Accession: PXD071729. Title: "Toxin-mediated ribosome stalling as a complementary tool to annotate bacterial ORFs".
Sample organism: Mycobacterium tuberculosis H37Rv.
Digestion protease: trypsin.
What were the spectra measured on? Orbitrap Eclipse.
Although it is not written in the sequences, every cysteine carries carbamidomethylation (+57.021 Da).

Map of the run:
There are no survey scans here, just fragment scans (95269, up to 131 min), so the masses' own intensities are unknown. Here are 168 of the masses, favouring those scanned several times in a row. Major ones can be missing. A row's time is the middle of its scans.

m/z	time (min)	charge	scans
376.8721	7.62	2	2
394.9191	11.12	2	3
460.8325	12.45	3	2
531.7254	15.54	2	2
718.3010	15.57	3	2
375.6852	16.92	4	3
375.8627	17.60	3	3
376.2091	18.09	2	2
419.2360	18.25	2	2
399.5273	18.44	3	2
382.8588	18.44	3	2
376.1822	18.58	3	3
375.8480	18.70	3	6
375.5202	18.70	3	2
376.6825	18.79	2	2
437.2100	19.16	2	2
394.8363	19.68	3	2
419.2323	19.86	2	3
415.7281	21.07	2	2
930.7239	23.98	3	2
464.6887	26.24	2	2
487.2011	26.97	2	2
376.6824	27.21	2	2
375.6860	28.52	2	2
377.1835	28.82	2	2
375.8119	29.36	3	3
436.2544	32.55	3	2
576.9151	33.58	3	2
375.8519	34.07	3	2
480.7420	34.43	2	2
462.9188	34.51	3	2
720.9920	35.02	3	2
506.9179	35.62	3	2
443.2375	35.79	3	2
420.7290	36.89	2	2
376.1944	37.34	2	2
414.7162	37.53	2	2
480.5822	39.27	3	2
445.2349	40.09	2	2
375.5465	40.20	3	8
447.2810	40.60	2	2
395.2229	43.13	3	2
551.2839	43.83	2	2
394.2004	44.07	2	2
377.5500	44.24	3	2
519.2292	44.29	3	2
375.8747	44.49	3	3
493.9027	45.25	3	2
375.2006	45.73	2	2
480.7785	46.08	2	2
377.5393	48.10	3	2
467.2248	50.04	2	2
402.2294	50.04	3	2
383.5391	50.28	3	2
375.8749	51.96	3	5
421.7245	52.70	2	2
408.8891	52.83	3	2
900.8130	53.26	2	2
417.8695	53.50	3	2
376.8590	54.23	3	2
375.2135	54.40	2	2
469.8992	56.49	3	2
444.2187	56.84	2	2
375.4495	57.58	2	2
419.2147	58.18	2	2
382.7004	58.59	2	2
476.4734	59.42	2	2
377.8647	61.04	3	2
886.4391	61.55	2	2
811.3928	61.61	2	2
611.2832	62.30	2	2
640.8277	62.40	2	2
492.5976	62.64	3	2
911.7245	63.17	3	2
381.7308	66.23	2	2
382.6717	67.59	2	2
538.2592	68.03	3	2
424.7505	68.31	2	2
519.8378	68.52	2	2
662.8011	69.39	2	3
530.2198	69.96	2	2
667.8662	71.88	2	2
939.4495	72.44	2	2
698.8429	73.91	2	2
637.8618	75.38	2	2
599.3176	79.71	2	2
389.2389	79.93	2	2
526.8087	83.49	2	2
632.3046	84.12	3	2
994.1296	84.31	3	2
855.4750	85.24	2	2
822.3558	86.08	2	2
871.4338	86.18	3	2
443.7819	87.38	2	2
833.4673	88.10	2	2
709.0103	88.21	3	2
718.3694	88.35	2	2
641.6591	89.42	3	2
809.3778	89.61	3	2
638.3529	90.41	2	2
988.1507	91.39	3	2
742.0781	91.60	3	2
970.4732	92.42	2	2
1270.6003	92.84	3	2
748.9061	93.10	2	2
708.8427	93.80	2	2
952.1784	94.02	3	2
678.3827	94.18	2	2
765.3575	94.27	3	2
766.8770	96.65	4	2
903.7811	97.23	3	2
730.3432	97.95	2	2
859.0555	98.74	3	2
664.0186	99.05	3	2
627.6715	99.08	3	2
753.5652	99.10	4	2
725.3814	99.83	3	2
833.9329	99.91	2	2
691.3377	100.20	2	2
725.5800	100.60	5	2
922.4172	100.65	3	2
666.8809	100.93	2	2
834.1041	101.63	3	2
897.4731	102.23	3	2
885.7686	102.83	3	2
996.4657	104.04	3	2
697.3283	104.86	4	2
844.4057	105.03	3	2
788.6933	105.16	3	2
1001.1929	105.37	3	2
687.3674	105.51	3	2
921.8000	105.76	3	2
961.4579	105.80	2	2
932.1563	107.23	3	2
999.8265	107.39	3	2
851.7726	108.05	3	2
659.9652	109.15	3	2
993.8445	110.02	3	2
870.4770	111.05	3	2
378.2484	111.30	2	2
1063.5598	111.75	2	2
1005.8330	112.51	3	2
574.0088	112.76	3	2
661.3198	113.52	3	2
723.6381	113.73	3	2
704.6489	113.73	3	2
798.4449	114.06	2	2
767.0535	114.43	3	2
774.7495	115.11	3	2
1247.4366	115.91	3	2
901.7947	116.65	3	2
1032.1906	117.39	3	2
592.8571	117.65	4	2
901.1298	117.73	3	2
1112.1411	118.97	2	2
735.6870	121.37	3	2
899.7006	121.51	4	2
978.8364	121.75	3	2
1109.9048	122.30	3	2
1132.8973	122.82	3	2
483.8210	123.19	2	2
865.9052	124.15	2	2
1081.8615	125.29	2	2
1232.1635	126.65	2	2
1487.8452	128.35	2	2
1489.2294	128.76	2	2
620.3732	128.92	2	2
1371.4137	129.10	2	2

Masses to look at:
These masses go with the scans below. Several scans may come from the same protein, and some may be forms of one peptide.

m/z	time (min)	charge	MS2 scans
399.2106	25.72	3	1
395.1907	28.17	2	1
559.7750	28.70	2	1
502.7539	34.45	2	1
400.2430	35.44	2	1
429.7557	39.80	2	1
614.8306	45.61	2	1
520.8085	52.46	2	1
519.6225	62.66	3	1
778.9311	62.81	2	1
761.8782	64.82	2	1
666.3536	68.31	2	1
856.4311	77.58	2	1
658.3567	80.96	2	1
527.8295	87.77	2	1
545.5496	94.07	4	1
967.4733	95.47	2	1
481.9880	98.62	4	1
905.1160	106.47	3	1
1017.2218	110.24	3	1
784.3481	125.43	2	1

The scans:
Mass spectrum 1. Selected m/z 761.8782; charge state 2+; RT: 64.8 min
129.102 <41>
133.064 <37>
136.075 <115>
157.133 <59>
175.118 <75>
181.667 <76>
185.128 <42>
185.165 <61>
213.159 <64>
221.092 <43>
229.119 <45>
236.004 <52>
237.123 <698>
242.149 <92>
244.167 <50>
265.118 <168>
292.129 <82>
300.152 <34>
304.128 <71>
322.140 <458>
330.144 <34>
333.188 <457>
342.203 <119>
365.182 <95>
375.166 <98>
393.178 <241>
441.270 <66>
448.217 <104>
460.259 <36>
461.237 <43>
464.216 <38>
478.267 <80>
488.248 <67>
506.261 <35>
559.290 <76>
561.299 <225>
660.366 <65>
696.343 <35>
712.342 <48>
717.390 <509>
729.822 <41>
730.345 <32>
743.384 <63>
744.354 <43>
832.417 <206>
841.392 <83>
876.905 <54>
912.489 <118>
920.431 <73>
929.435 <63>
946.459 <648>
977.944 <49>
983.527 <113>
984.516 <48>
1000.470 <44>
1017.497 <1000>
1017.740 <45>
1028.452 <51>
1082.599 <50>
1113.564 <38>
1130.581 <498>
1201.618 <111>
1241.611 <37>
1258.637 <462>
Assignment: TYGALANDGVIDGTR (prob. 0.99)
Protein: Probable lipase LipD (lipD, P95290)
What each peak is: imm(Y) at 136.075; AL-CO internal at 157.133; y1 at 175.118; AL internal at 185.128; YG internal at 221.092; ID internal at 229.119; a2 at 237.123; GAL internal at 242.149; b2 at 265.118; YGA internal at 292.129; b3-H2O at 304.128; b3 at 322.140; y3 at 333.188; a4 at 365.182; b4-H2O at 375.166; b4 at 393.178; y4 at 448.217; a5 at 478.267; b5-H2O at 488.248; b5 at 506.261; b6-H2O at 559.290; y5 at 561.299; y6 at 660.366; y7 at 717.390; y8 at 832.417; y9-NH3 at 929.435; y9 at 946.459; y10-NH3 at 1000.470; y10 at 1017.497; y11-NH3 at 1113.564; y11 at 1130.581; y12 at 1201.618; y13-NH3 at 1241.611; y13 at 1258.637
Looks chimeric with: IVEVVAGGAAANAGVPK (2+), giving b2 at 213.159; y2 at 244.167; b3 at 342.203; b4 at 441.270; y11 at 912.489; y12 at 983.527; y13 at 1082.599

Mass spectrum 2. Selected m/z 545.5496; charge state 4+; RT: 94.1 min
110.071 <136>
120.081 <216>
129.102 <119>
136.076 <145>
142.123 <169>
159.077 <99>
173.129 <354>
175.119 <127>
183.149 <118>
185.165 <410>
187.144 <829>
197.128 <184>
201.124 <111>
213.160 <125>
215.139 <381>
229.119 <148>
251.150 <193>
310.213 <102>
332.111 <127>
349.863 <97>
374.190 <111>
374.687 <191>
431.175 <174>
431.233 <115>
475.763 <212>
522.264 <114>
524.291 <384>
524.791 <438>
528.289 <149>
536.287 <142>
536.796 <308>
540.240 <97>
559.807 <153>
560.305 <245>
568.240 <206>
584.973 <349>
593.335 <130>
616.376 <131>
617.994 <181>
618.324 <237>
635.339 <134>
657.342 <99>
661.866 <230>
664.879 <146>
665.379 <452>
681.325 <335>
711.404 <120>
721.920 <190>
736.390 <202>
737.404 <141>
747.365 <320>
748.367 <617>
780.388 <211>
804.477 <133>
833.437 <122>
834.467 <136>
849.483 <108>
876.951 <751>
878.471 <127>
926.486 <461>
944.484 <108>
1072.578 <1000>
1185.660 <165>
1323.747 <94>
Assignment: LTIVSDEVHLPYDRPPLSK (prob. 0.90)
Protein: Ferredoxin reductase (Rv0688, P95034)
What each peak is: imm(H) at 110.071; y1-H2O at 129.102; imm(Y) at 136.076; a2 at 187.144; b2-H2O at 197.128; b2 at 215.139; b3-H2O at 310.213; SDE internal at 332.111; VSDE internal at 431.175; y9-NH3++ at 528.289; y9++ at 536.796; y15+++ at 584.973; y10++ at 593.335; y16+++ at 617.994; y16+++ iso1 at 618.324; y11++ at 661.866; y12++ at 711.404; y14++ at 833.437; y15++ at 876.951; y16++ at 926.486; y9 at 1072.578; y10 at 1185.660

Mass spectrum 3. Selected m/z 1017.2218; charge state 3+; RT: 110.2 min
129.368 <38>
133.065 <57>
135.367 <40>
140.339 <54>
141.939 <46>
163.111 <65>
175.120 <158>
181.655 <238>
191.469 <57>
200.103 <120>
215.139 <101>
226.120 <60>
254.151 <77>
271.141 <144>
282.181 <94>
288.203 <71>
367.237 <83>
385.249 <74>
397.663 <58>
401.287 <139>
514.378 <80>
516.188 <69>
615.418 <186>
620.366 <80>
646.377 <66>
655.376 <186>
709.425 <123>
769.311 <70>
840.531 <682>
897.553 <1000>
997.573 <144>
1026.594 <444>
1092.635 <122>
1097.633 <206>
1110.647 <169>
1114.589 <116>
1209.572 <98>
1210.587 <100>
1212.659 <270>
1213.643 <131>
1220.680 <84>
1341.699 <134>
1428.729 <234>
Assignment: IGTLLGTAGVNIQAAQLSEDAEGPGATILLR (prob. 0.99)
Protein: D-3-phosphoglycerate dehydrogenase (serA, P9WNX3)
What each peak is: y1 at 175.120; QA internal at 200.103; TL internal at 215.139; PGA internal at 226.120; b3-H2O at 254.151; GVN internal at 271.141; y2 at 288.203; b4-H2O at 367.237; b4 at 385.249; y3 at 401.287; y4 at 514.378; y5 at 615.418; b8-H2O at 709.425; y8 at 840.531; y9 at 897.553; b11 at 997.573; y10 at 1026.594; b12-H2O at 1092.635; y11 at 1097.633; b12 at 1110.647; y12 at 1212.659; y13 at 1341.699; y14 at 1428.729

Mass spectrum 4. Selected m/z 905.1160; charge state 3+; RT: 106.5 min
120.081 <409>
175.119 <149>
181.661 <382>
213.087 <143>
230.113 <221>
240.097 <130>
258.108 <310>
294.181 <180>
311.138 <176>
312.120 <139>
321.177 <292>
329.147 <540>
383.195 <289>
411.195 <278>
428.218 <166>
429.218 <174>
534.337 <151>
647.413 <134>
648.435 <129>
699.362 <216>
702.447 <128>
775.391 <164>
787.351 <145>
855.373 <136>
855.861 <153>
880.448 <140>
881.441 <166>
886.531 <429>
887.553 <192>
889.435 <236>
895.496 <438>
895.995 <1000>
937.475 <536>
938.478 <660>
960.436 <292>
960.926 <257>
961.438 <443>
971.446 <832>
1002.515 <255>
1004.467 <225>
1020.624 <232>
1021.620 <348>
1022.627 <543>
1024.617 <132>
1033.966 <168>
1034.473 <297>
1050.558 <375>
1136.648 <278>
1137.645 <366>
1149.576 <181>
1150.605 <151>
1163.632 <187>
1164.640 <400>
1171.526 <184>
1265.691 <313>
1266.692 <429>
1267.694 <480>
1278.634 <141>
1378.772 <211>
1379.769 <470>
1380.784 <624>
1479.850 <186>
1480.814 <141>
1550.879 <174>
Assignment: FAADTNDLGVPITLLEAPSPEPDSSR isolated at M+1 (prob. 0.60)
Protein: Uncharacterized protein Rv3785 (Rv3785, P9WKX1), if the peptide is right
What each peak is: imm(F) at 120.081; y1 at 175.119; y7 at 787.351; y9 at 971.446; b10 at 1004.467; y11 at 1171.526

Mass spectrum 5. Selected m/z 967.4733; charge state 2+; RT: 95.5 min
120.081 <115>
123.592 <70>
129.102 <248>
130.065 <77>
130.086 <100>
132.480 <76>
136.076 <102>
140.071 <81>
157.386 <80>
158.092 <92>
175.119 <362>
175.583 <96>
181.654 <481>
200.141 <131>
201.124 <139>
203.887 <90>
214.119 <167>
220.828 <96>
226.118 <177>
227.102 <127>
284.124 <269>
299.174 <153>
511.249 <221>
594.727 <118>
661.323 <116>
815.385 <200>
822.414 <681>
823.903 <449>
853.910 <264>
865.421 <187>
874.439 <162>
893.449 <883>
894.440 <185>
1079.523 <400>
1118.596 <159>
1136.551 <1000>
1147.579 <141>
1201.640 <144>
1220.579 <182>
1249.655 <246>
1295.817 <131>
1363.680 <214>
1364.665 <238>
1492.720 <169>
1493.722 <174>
Assignment: VSTPGENLGWAGGSELGFR (prob. 0.99)
Protein: Uncharacterized protein Rv1525 (wbbL2, P9WLV3)
What each peak is: imm(F) at 120.081; y1-NH3 at 158.092; y1 at 175.119; PGE internal at 284.124; PGENL internal at 511.249; y16-NH3++ at 815.385; y8 at 822.414; y16++ at 823.903; y17-H2O++ at 865.421; y9 at 893.449; y10 at 1079.523; y11 at 1136.551; y13 at 1363.680; y14 at 1492.720; y14 iso1 at 1493.722

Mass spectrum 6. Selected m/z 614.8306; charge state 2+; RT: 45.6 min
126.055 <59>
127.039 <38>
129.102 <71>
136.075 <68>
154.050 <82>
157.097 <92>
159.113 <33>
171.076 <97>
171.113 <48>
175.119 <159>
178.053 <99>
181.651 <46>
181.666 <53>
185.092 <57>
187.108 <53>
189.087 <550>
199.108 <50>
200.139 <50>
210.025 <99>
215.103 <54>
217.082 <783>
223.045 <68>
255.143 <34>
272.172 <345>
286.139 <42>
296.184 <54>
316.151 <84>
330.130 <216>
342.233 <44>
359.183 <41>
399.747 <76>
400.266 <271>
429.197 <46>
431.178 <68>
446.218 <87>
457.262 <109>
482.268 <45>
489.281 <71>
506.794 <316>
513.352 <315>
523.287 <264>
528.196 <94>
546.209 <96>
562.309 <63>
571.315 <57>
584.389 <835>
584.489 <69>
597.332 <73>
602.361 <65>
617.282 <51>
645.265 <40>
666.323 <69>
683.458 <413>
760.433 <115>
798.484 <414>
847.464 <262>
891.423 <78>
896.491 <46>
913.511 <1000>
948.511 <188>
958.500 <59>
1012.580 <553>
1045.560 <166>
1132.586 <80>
Assignment: SEVDDVALKPR (prob. 0.99)
Protein: Ferredoxin reductase (Rv0688, P95034)
What each peak is: VA internal at 171.113; y1 at 175.119; VD-CO internal at 187.108; a2 at 189.087; VD internal at 215.103; b2 at 217.082; y2-NH3 at 255.143; y2 at 272.172; DVA internal at 286.139; b3 at 316.151; VDD internal at 330.130; y6++ at 342.233; y7++ at 399.747; y3 at 400.266; VDDV internal at 429.197; b4 at 431.178; y8++ at 457.262; y9++ at 506.794; y4 at 513.352; b5-H2O at 528.196; b5 at 546.209; y10-H2O++ at 562.309; y10++ at 571.315; y5 at 584.389; y6 at 683.458; y7 at 798.484; y8-NH3 at 896.491; y8 at 913.511; y9 at 1012.580

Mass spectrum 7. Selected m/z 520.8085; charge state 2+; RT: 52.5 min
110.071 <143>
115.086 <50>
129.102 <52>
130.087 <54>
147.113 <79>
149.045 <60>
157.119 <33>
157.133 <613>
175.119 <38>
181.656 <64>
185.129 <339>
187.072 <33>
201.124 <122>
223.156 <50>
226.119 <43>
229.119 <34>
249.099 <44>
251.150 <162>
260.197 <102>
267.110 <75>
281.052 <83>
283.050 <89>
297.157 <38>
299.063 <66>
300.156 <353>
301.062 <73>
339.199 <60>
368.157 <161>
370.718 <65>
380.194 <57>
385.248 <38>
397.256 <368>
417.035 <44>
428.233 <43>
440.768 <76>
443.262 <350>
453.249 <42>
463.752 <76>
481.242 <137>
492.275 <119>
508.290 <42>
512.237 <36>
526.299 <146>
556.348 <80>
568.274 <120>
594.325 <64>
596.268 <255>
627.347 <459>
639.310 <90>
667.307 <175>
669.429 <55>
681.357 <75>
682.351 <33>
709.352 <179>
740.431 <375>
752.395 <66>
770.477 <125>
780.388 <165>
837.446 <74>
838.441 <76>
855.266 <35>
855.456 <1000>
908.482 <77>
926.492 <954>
Assignment: AAQTLLPQAK (prob. 0.90)
Protein: Probable lipase LipD (lipD, P95290)
What each peak is: a2 at 115.086; y1-H2O at 129.102; y1-NH3 at 130.087; y1 at 147.113; y2-NH3 at 201.124; y8-H2O++ at 440.768; y4 at 443.262; y5 at 556.348; y6 at 669.429; y7 at 770.477
Looks chimeric with: IADLTEHLK (2+), giving b2 at 185.129; y2 at 260.197; b3 at 300.156; y3 at 397.256; y4 at 526.299; y5 at 627.347; y6 at 740.431; b7 at 780.388; y7 at 855.456; y8 at 926.492

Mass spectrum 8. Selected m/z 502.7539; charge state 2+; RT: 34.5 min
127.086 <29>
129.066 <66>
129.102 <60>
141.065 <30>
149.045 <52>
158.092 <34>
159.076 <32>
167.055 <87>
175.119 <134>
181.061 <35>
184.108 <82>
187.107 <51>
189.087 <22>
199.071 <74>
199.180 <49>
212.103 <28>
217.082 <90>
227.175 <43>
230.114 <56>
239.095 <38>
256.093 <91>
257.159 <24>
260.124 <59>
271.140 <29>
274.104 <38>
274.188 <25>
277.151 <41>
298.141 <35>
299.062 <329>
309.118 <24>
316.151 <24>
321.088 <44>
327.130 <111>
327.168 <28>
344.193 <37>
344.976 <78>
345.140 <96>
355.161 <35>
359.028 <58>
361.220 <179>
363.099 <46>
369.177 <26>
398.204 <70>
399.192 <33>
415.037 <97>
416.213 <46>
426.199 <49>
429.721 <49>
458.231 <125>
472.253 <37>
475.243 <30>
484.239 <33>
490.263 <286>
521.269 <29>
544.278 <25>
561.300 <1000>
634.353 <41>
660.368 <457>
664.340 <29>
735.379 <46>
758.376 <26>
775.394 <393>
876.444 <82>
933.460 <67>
Assignment: AGTDVAESVR (prob. 0.99)
Protein: D-3-phosphoglycerate dehydrogenase (serA, P9WNX3)
What each peak is: b2 at 129.066; GT-H2O internal at 141.065; y1-NH3 at 158.092; GT internal at 159.076; y1 at 175.119; SV internal at 187.107; TD-CO internal at 189.087; TD-H2O internal at 199.071; b3-H2O at 212.103; TD internal at 217.082; b3 at 230.114; GTD-H2O internal at 256.093; y2-NH3 at 257.159; GTD internal at 274.104; y2 at 274.188; TDV-H2O internal at 298.141; TDV internal at 316.151; b4-H2O at 327.130; y3-NH3 at 344.193; b4 at 345.140; y3 at 361.220; b5-H2O at 426.199; y8-H2O++ at 429.721; y9-H2O++ at 458.231; y4-H2O at 472.253; y4 at 490.263; y5-NH3 at 544.278; y5 at 561.300; y6 at 660.368; y7 at 775.394; y8 at 876.444; y9 at 933.460

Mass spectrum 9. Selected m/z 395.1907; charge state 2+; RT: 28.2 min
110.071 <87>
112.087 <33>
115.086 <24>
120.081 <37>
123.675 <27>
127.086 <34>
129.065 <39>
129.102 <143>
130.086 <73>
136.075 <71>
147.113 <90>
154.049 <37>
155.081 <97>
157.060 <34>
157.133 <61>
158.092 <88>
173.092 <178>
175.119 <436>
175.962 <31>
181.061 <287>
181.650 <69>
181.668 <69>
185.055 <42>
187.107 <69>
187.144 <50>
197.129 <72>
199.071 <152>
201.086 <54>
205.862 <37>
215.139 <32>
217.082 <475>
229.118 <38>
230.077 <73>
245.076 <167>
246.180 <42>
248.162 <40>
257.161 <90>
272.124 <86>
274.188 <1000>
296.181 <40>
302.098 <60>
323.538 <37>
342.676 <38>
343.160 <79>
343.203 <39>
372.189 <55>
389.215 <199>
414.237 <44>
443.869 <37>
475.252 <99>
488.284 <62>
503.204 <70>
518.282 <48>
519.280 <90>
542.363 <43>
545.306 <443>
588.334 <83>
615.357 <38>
Assignment: DEGVDVR (prob. 0.99)
Protein: Ferredoxin reductase (Rv0688, P95034)
What each peak is: imm(R-NH3) at 112.087; y1-NH3 at 158.092; y1 at 175.119; a2 at 217.082; b2 at 245.076; y2-NH3 at 257.161; GVD internal at 272.124; y2 at 274.188; b3 at 302.098; y3-NH3 at 372.189; y3 at 389.215; y4 at 488.284; y5 at 545.306

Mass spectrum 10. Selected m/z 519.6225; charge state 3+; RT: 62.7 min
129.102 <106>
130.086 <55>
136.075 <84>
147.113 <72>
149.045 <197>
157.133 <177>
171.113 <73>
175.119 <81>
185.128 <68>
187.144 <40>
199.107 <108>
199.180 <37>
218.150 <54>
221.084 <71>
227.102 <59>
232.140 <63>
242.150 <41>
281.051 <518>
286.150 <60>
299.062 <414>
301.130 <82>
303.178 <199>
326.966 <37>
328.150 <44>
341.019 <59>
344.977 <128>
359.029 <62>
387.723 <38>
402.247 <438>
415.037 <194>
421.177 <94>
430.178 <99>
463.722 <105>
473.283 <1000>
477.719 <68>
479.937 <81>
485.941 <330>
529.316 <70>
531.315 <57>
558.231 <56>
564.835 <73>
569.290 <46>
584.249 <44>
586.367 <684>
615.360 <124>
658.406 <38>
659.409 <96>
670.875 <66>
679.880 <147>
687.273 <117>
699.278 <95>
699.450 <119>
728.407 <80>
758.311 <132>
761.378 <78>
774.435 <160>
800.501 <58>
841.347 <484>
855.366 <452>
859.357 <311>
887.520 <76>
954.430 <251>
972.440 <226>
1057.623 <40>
Assignment: TPETAGLIDKEALAK (prob. 0.99)
Protein: D-3-phosphoglycerate dehydrogenase (serA, P9WNX3)
What each peak is: y1-H2O at 129.102; y1-NH3 at 130.086; y1 at 147.113; a2 at 171.113; b2 at 199.107; y2 at 218.150; b3 at 328.150; y7++ at 387.723; y14+++ at 485.941; y10++ at 529.316; y5 at 531.315; y11++ at 564.835; b11-H2O++ at 569.290; y12++ at 615.360; y6 at 659.409; y13-H2O++ at 670.875; y13++ at 679.880; y14++ at 728.407; y7 at 774.435; y8 at 887.520; y10 at 1057.623
Looks chimeric with: YHEQEATIIAVAGR (3+), giving y1 at 175.119; y2 at 232.140; b2 at 301.130; y3 at 303.178; y4 at 402.247; y5 at 473.283; b4 at 558.231; y6 at 586.367; b5 at 687.273; y7 at 699.450; b6 at 758.311; y8 at 800.501; b7 at 859.357; b8 at 972.440

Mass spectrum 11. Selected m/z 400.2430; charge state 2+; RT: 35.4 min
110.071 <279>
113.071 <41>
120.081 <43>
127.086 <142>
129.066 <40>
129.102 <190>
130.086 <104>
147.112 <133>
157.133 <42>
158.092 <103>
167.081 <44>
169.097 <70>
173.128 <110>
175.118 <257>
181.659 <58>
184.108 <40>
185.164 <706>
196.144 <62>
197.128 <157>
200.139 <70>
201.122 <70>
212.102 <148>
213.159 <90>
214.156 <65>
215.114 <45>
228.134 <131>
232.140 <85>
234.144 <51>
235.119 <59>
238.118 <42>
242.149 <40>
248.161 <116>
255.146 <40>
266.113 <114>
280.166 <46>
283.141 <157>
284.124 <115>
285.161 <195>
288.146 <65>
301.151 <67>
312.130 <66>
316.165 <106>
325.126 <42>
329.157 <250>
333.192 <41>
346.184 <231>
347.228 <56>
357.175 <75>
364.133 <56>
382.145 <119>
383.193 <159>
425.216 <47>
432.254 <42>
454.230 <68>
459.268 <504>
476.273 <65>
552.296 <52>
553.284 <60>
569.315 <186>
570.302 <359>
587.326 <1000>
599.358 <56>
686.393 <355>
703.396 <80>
Assignment: IVQINGR (prob. 0.99)
Protein: D-3-phosphoglycerate dehydrogenase (serA, P9WNX3)
What each peak is: y1-NH3 at 158.092; y1 at 175.118; a2 at 185.164; VQ-CO internal at 200.139; b2 at 213.159; QI-CO internal at 214.156; y2-NH3 at 215.114; VQ internal at 228.134; y2 at 232.140; QI internal at 242.149; y3-NH3 at 329.157; y3 at 346.184; y4 at 459.268; y5-NH3 at 570.302; y5 at 587.326; y6 at 686.393

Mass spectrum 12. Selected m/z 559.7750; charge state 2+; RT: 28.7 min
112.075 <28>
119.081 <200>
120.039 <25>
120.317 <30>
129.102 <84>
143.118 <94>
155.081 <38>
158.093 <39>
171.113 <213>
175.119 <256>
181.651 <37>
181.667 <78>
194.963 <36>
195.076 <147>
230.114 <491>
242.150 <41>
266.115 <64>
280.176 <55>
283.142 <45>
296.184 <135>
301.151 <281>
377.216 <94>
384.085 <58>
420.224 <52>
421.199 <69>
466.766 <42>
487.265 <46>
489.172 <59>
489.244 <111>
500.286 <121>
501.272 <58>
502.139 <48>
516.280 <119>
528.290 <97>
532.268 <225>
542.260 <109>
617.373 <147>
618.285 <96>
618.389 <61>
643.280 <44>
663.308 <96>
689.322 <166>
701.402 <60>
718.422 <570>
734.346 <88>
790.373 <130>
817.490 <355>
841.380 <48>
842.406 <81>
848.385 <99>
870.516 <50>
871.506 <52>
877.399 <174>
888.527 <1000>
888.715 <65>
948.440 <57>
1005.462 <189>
Assignment: LGASTAEAQDR (prob. 0.99)
Protein: D-3-phosphoglycerate dehydrogenase (serA, P9WNX3)
What each peak is: a2 at 143.118; y1-NH3 at 158.093; b2 at 171.113; y1 at 175.119; b3 at 242.150; y4 at 489.244; b6 at 501.272; y5 at 618.285; y6 at 689.322; y7 at 790.373; y8 at 877.399; y9 at 948.440; y10 at 1005.462

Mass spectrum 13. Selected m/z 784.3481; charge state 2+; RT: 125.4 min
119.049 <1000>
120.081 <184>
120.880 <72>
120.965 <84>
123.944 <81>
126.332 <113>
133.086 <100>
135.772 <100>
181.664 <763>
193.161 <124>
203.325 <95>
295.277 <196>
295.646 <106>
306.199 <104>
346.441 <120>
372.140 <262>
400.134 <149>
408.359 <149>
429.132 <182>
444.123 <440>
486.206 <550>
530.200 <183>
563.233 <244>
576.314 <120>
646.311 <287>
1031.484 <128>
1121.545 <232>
Assignment: unidentified

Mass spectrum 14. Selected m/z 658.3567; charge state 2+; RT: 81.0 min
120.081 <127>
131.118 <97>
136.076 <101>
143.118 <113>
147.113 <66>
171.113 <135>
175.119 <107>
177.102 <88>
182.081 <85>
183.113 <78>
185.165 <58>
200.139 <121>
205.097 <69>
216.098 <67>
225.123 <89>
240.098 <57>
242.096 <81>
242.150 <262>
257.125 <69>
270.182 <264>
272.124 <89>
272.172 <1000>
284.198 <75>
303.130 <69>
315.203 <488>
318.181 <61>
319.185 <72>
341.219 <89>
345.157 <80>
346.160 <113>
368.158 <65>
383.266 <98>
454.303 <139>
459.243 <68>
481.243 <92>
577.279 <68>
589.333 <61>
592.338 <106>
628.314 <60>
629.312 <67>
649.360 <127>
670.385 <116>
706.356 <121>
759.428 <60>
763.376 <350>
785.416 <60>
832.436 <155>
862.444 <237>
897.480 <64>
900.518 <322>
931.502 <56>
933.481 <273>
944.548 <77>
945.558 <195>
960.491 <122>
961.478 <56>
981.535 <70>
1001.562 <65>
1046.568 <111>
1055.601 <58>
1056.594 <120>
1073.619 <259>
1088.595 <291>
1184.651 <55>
Assignment: DGVLVGVVGGGMAGK (prob. 0.90)
Protein: Ferredoxin reductase (Rv0688, P95034)
What each peak is: y1 at 147.113; b3 at 272.124; y7 at 577.279; y10 at 832.436; y11 at 931.502
Looks chimeric with: AVVIAVGGVYDPR (2+), giving b2 at 171.113; y1 at 175.119; b3 at 270.182; y2 at 272.172; b4 at 383.266; b5 at 454.303; y6 at 706.356; y7 at 763.376; y8 at 862.444; y9 at 933.481; y10 at 1046.568

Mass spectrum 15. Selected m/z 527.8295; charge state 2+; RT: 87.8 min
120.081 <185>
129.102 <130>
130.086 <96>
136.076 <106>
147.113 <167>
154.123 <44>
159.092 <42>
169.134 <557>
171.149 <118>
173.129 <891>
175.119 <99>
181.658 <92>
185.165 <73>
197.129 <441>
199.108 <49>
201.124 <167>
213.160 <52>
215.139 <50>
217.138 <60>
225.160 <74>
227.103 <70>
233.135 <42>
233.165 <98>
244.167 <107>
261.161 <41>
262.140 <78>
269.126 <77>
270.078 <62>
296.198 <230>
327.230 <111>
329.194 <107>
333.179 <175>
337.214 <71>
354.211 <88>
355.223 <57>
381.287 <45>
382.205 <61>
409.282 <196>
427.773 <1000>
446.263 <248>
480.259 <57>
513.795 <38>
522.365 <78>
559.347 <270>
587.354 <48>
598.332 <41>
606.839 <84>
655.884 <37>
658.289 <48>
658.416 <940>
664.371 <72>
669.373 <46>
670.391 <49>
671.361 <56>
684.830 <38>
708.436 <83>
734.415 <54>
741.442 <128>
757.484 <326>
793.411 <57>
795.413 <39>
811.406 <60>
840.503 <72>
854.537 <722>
Assignment: SLPVVLIADK (prob. 0.99)
Protein: D-3-phosphoglycerate dehydrogenase (serA, P9WNX3)
What each peak is: y1-H2O at 129.102; y1-NH3 at 130.086; y1 at 147.113; PV-CO internal at 169.134; a2 at 173.129; VL-CO internal at 185.165; PV internal at 197.129; b2 at 201.124; VL internal at 213.160; y2 at 262.140; PVV internal at 296.198; y3 at 333.179; LPVV internal at 409.282; y8++ at 427.773; y4 at 446.263; PVVLI internal at 522.365; y5 at 559.347; y6 at 658.416; y7 at 757.484; y8 at 854.537

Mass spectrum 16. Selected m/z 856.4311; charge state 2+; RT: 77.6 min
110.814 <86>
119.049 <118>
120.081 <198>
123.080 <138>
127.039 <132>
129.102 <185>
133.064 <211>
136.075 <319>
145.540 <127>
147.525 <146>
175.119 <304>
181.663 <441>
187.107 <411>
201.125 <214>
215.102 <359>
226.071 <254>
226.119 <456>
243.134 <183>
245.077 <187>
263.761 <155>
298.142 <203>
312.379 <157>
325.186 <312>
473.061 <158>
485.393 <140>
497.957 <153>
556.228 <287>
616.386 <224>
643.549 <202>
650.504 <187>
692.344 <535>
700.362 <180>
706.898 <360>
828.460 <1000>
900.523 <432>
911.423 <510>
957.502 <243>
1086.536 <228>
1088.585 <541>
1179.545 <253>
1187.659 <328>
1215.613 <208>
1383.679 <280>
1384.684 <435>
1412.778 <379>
Assignment: DVLPAEEEPDGALTVR isolated at M+1 (prob. 0.90)
Protein: Uncharacterized protein (Rv2360c, O05838)
What each peak is: y1 at 175.119; a2 at 187.107; b2 at 215.102; PAE internal at 298.142; PAEEE internal at 556.228; y6 at 616.386; y13++ at 692.344; y8 at 828.460; y9 at 957.502; y10 at 1086.536; y13 at 1383.679; y13 iso1 at 1384.684

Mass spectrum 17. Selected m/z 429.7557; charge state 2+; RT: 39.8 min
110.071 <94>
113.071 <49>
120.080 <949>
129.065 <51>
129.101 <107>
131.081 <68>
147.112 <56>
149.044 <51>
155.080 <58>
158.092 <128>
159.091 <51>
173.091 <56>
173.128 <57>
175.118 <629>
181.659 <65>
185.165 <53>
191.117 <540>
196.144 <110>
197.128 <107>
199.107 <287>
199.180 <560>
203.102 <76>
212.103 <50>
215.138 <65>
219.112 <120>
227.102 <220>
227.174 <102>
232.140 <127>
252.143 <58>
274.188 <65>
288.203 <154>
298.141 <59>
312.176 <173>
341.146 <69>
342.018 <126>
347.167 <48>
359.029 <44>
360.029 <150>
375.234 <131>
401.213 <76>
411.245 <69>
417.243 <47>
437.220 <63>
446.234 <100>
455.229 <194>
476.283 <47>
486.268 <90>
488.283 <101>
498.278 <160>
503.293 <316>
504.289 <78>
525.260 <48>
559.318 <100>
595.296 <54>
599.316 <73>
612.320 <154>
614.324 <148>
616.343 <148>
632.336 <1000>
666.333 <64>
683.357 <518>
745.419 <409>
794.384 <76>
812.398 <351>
Assignment: LLEQTVR (prob. 0.99)
Protein: Putative diacyglycerol O-acyltransferase Rv1425 (Rv1425, P9WKC1)
What each peak is: y1-NH3 at 158.092; y1 at 175.118; a2 at 199.180; b2 at 227.174; y2 at 274.188; y3 at 375.234; y4-NH3 at 486.268; y4 at 503.293; y5-H2O at 614.324; y5 at 632.336; y6 at 745.419
Looks chimeric with: AFGTPEANSVHR (3+), giving b2 at 219.112; y2 at 312.176; y3 at 411.245; y4 at 498.278; y5 at 612.320; y6 at 683.357; y7 at 812.398

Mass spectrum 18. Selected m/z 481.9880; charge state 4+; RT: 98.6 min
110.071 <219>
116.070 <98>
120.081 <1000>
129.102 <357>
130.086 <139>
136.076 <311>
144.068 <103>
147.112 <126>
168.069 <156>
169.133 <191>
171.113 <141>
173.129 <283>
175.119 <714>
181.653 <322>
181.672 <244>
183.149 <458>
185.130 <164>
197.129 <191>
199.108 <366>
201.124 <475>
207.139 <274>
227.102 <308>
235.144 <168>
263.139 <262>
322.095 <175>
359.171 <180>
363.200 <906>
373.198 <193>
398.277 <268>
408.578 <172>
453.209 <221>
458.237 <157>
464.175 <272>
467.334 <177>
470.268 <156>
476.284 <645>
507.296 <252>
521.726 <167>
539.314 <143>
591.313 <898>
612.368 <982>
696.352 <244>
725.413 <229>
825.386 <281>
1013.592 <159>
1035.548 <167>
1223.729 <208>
Assignment: no reliable match

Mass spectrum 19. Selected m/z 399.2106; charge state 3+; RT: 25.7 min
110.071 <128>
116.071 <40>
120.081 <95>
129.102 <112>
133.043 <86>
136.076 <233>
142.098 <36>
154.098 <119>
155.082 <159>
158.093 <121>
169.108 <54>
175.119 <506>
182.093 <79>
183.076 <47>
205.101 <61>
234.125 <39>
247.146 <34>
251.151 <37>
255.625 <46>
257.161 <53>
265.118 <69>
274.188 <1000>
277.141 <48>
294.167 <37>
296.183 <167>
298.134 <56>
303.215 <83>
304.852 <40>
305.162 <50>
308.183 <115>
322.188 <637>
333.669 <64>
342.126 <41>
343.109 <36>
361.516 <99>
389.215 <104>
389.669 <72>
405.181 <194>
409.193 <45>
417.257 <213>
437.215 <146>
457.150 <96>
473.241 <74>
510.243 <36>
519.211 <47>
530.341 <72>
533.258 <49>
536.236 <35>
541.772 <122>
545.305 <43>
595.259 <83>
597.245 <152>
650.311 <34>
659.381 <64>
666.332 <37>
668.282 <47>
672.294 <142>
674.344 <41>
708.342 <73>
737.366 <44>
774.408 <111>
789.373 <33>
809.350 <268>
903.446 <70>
Against scan 9, this peptide measures about 406.24 Da heavier. The peaks in common include scan 9's y1, y2, y3 and y5. Moved by the same mass: that scan's b3 to 708.342 (b6 here).
Assignment: LHRDEGVDVR (prob. 0.99)
Protein: Ferredoxin reductase (Rv0688, P95034)
What each peak is: imm(H) at 110.071; y1-NH3 at 158.093; y1 at 175.119; b2 at 251.151; y2-NH3 at 257.161; y2 at 274.188; y9+++ at 361.516; y3 at 389.215; HRD internal at 409.193; y8++ at 473.241; y9-NH3++ at 533.258; y9++ at 541.772; y5 at 545.305; y6 at 674.344; b6 at 708.342; y7 at 789.373
Looks chimeric with: KYEDEINKR (3+), giving y2 at 303.215; y3 at 417.257; y4 at 530.341; b4 at 536.236; y5 at 659.381; y6 at 774.408

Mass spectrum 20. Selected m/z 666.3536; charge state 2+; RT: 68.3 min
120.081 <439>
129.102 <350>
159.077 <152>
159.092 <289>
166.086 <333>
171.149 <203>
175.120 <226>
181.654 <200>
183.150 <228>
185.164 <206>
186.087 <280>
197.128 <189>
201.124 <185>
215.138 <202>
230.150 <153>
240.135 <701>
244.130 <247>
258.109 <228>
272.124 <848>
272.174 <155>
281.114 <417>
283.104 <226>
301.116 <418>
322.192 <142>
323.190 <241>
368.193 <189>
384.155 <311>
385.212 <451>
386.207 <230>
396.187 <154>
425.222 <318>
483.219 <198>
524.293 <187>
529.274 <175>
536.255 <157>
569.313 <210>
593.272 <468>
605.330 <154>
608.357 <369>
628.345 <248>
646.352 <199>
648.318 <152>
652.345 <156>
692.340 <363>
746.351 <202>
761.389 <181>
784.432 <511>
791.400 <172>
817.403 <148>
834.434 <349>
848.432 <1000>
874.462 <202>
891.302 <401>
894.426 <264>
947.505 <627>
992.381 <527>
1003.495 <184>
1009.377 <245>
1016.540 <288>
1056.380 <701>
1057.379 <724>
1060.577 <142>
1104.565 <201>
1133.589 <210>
Compared with scan 14, this peptide measures about 15.99 Da heavier. Shared peaks include scan 14's b3. Shifted by that mass: that scan's y7 to 593.272, y10 to 848.432, y11 to 947.505.
Assignment: DGVLVGVVGGGM[Oxidation]AGK (prob. 0.99)
Protein: Ferredoxin reductase (Rv0688, P95034)
What each peak is: y1-H2O at 129.102; a3 at 244.130; b3 at 272.124; b4 at 385.212; y7-CH4SO at 529.274; y6 at 536.255; y7 at 593.272; y8-CH4SO at 628.345; y8 at 692.340; y10-CH4SO at 784.432; y9 at 791.400; y10 at 848.432; y11 at 947.505; y12 at 1060.577

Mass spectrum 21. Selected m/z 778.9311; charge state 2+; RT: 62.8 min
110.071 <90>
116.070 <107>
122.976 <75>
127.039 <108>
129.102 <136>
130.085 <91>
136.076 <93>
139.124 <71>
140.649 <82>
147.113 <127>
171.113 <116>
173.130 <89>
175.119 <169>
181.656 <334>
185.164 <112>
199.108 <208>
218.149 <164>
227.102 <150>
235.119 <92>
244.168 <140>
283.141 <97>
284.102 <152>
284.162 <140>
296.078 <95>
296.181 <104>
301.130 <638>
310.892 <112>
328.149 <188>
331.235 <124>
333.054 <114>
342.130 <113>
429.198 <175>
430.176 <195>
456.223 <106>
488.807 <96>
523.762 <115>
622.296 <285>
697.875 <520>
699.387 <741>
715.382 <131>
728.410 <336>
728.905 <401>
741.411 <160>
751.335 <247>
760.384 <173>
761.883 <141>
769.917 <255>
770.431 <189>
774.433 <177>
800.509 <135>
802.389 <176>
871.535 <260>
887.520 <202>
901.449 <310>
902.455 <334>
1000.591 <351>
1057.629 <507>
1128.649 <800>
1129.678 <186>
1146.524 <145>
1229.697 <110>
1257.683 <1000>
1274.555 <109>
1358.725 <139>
The same neutral mass as scan 10, at another charge and at about the same time. The peaks in common include scan 10's b2, b3, y1, y2, y7, y8, y10 and y14++.
Assignment: TPETAGLIDKEALAK (prob. 0.99)
Protein: D-3-phosphoglycerate dehydrogenase (serA, P9WNX3)
What each peak is: y1-H2O at 129.102; y1-NH3 at 130.085; y1 at 147.113; a2 at 171.113; b2 at 199.108; y2 at 218.149; b3 at 328.149; y3 at 331.235; b4 at 429.198; y14++ at 728.410; y14++ iso1 at 728.905; p-H2O++ at 769.917; p-NH3++ at 770.431; y7 at 774.433; y8 at 887.520; y9 at 1000.591; y10 at 1057.629; y11 at 1128.649; y12 at 1229.697

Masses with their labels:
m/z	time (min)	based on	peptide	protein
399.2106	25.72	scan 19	LHRDEGVDVR	Ferredoxin reductase (P95034)
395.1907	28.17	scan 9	DEGVDVR	Ferredoxin reductase (P95034)
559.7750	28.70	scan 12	LGASTAEAQDR	serA
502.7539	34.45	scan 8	AGTDVAESVR	serA
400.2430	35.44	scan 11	IVQINGR	serA
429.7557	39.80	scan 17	LLEQTVR	Rv1425
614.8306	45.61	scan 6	SEVDDVALKPR	Ferredoxin reductase (P95034)
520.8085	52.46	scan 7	AAQTLLPQAK	lipD
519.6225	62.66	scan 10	TPETAGLIDKEALAK	serA
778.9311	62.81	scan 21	TPETAGLIDKEALAK	serA
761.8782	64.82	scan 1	TYGALANDGVIDGTR	lipD
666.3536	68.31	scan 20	DGVLVGVVGGGM[Oxidation]AGK	Ferredoxin reductase (P95034)
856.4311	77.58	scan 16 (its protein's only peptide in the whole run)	DVLPAEEEPDGALTVR isolated at M+1	Uncharacterized protein (O05838) (rests on one peptide)
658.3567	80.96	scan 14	DGVLVGVVGGGMAGK	Ferredoxin reductase (P95034)
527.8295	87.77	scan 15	SLPVVLIADK	serA
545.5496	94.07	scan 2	LTIVSDEVHLPYDRPPLSK	Ferredoxin reductase (P95034)
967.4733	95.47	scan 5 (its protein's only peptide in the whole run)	VSTPGENLGWAGGSELGFR	wbbL2 (rests on one peptide)
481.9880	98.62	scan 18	unassigned	-
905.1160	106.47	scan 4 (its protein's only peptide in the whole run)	FAADTNDLGVPITLLEAPSPEPDSSR isolated at M+1 (uncertain)	Rv3785, if the peptide is right (rests on one peptide)
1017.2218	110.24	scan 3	IGTLLGTAGVNIQAAQLSEDAEGPGATILLR	serA
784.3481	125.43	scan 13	unassigned	-

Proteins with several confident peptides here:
- Scans 1 and 7: 2 peptides of Probable lipase LipD (lipD, P95290). These scans cover residues 240-249 and 309-323 of its 446 residues.
- Scans 2, 6, 9, 14, 19 and 20: 5 peptides of Ferredoxin reductase (Rv0688, P95034). These scans cover residues 43-61, 66-76, 205-214 and 369-383 of its 406 residues.
- Scans 3, 8, 10, 11, 12, 15 and 21: 6 peptides of D-3-phosphoglycerate dehydrogenase (serA, P9WNX3). These scans cover residues 2-11, 206-220, 280-300, 439-445 and 470-500 of its 528 residues.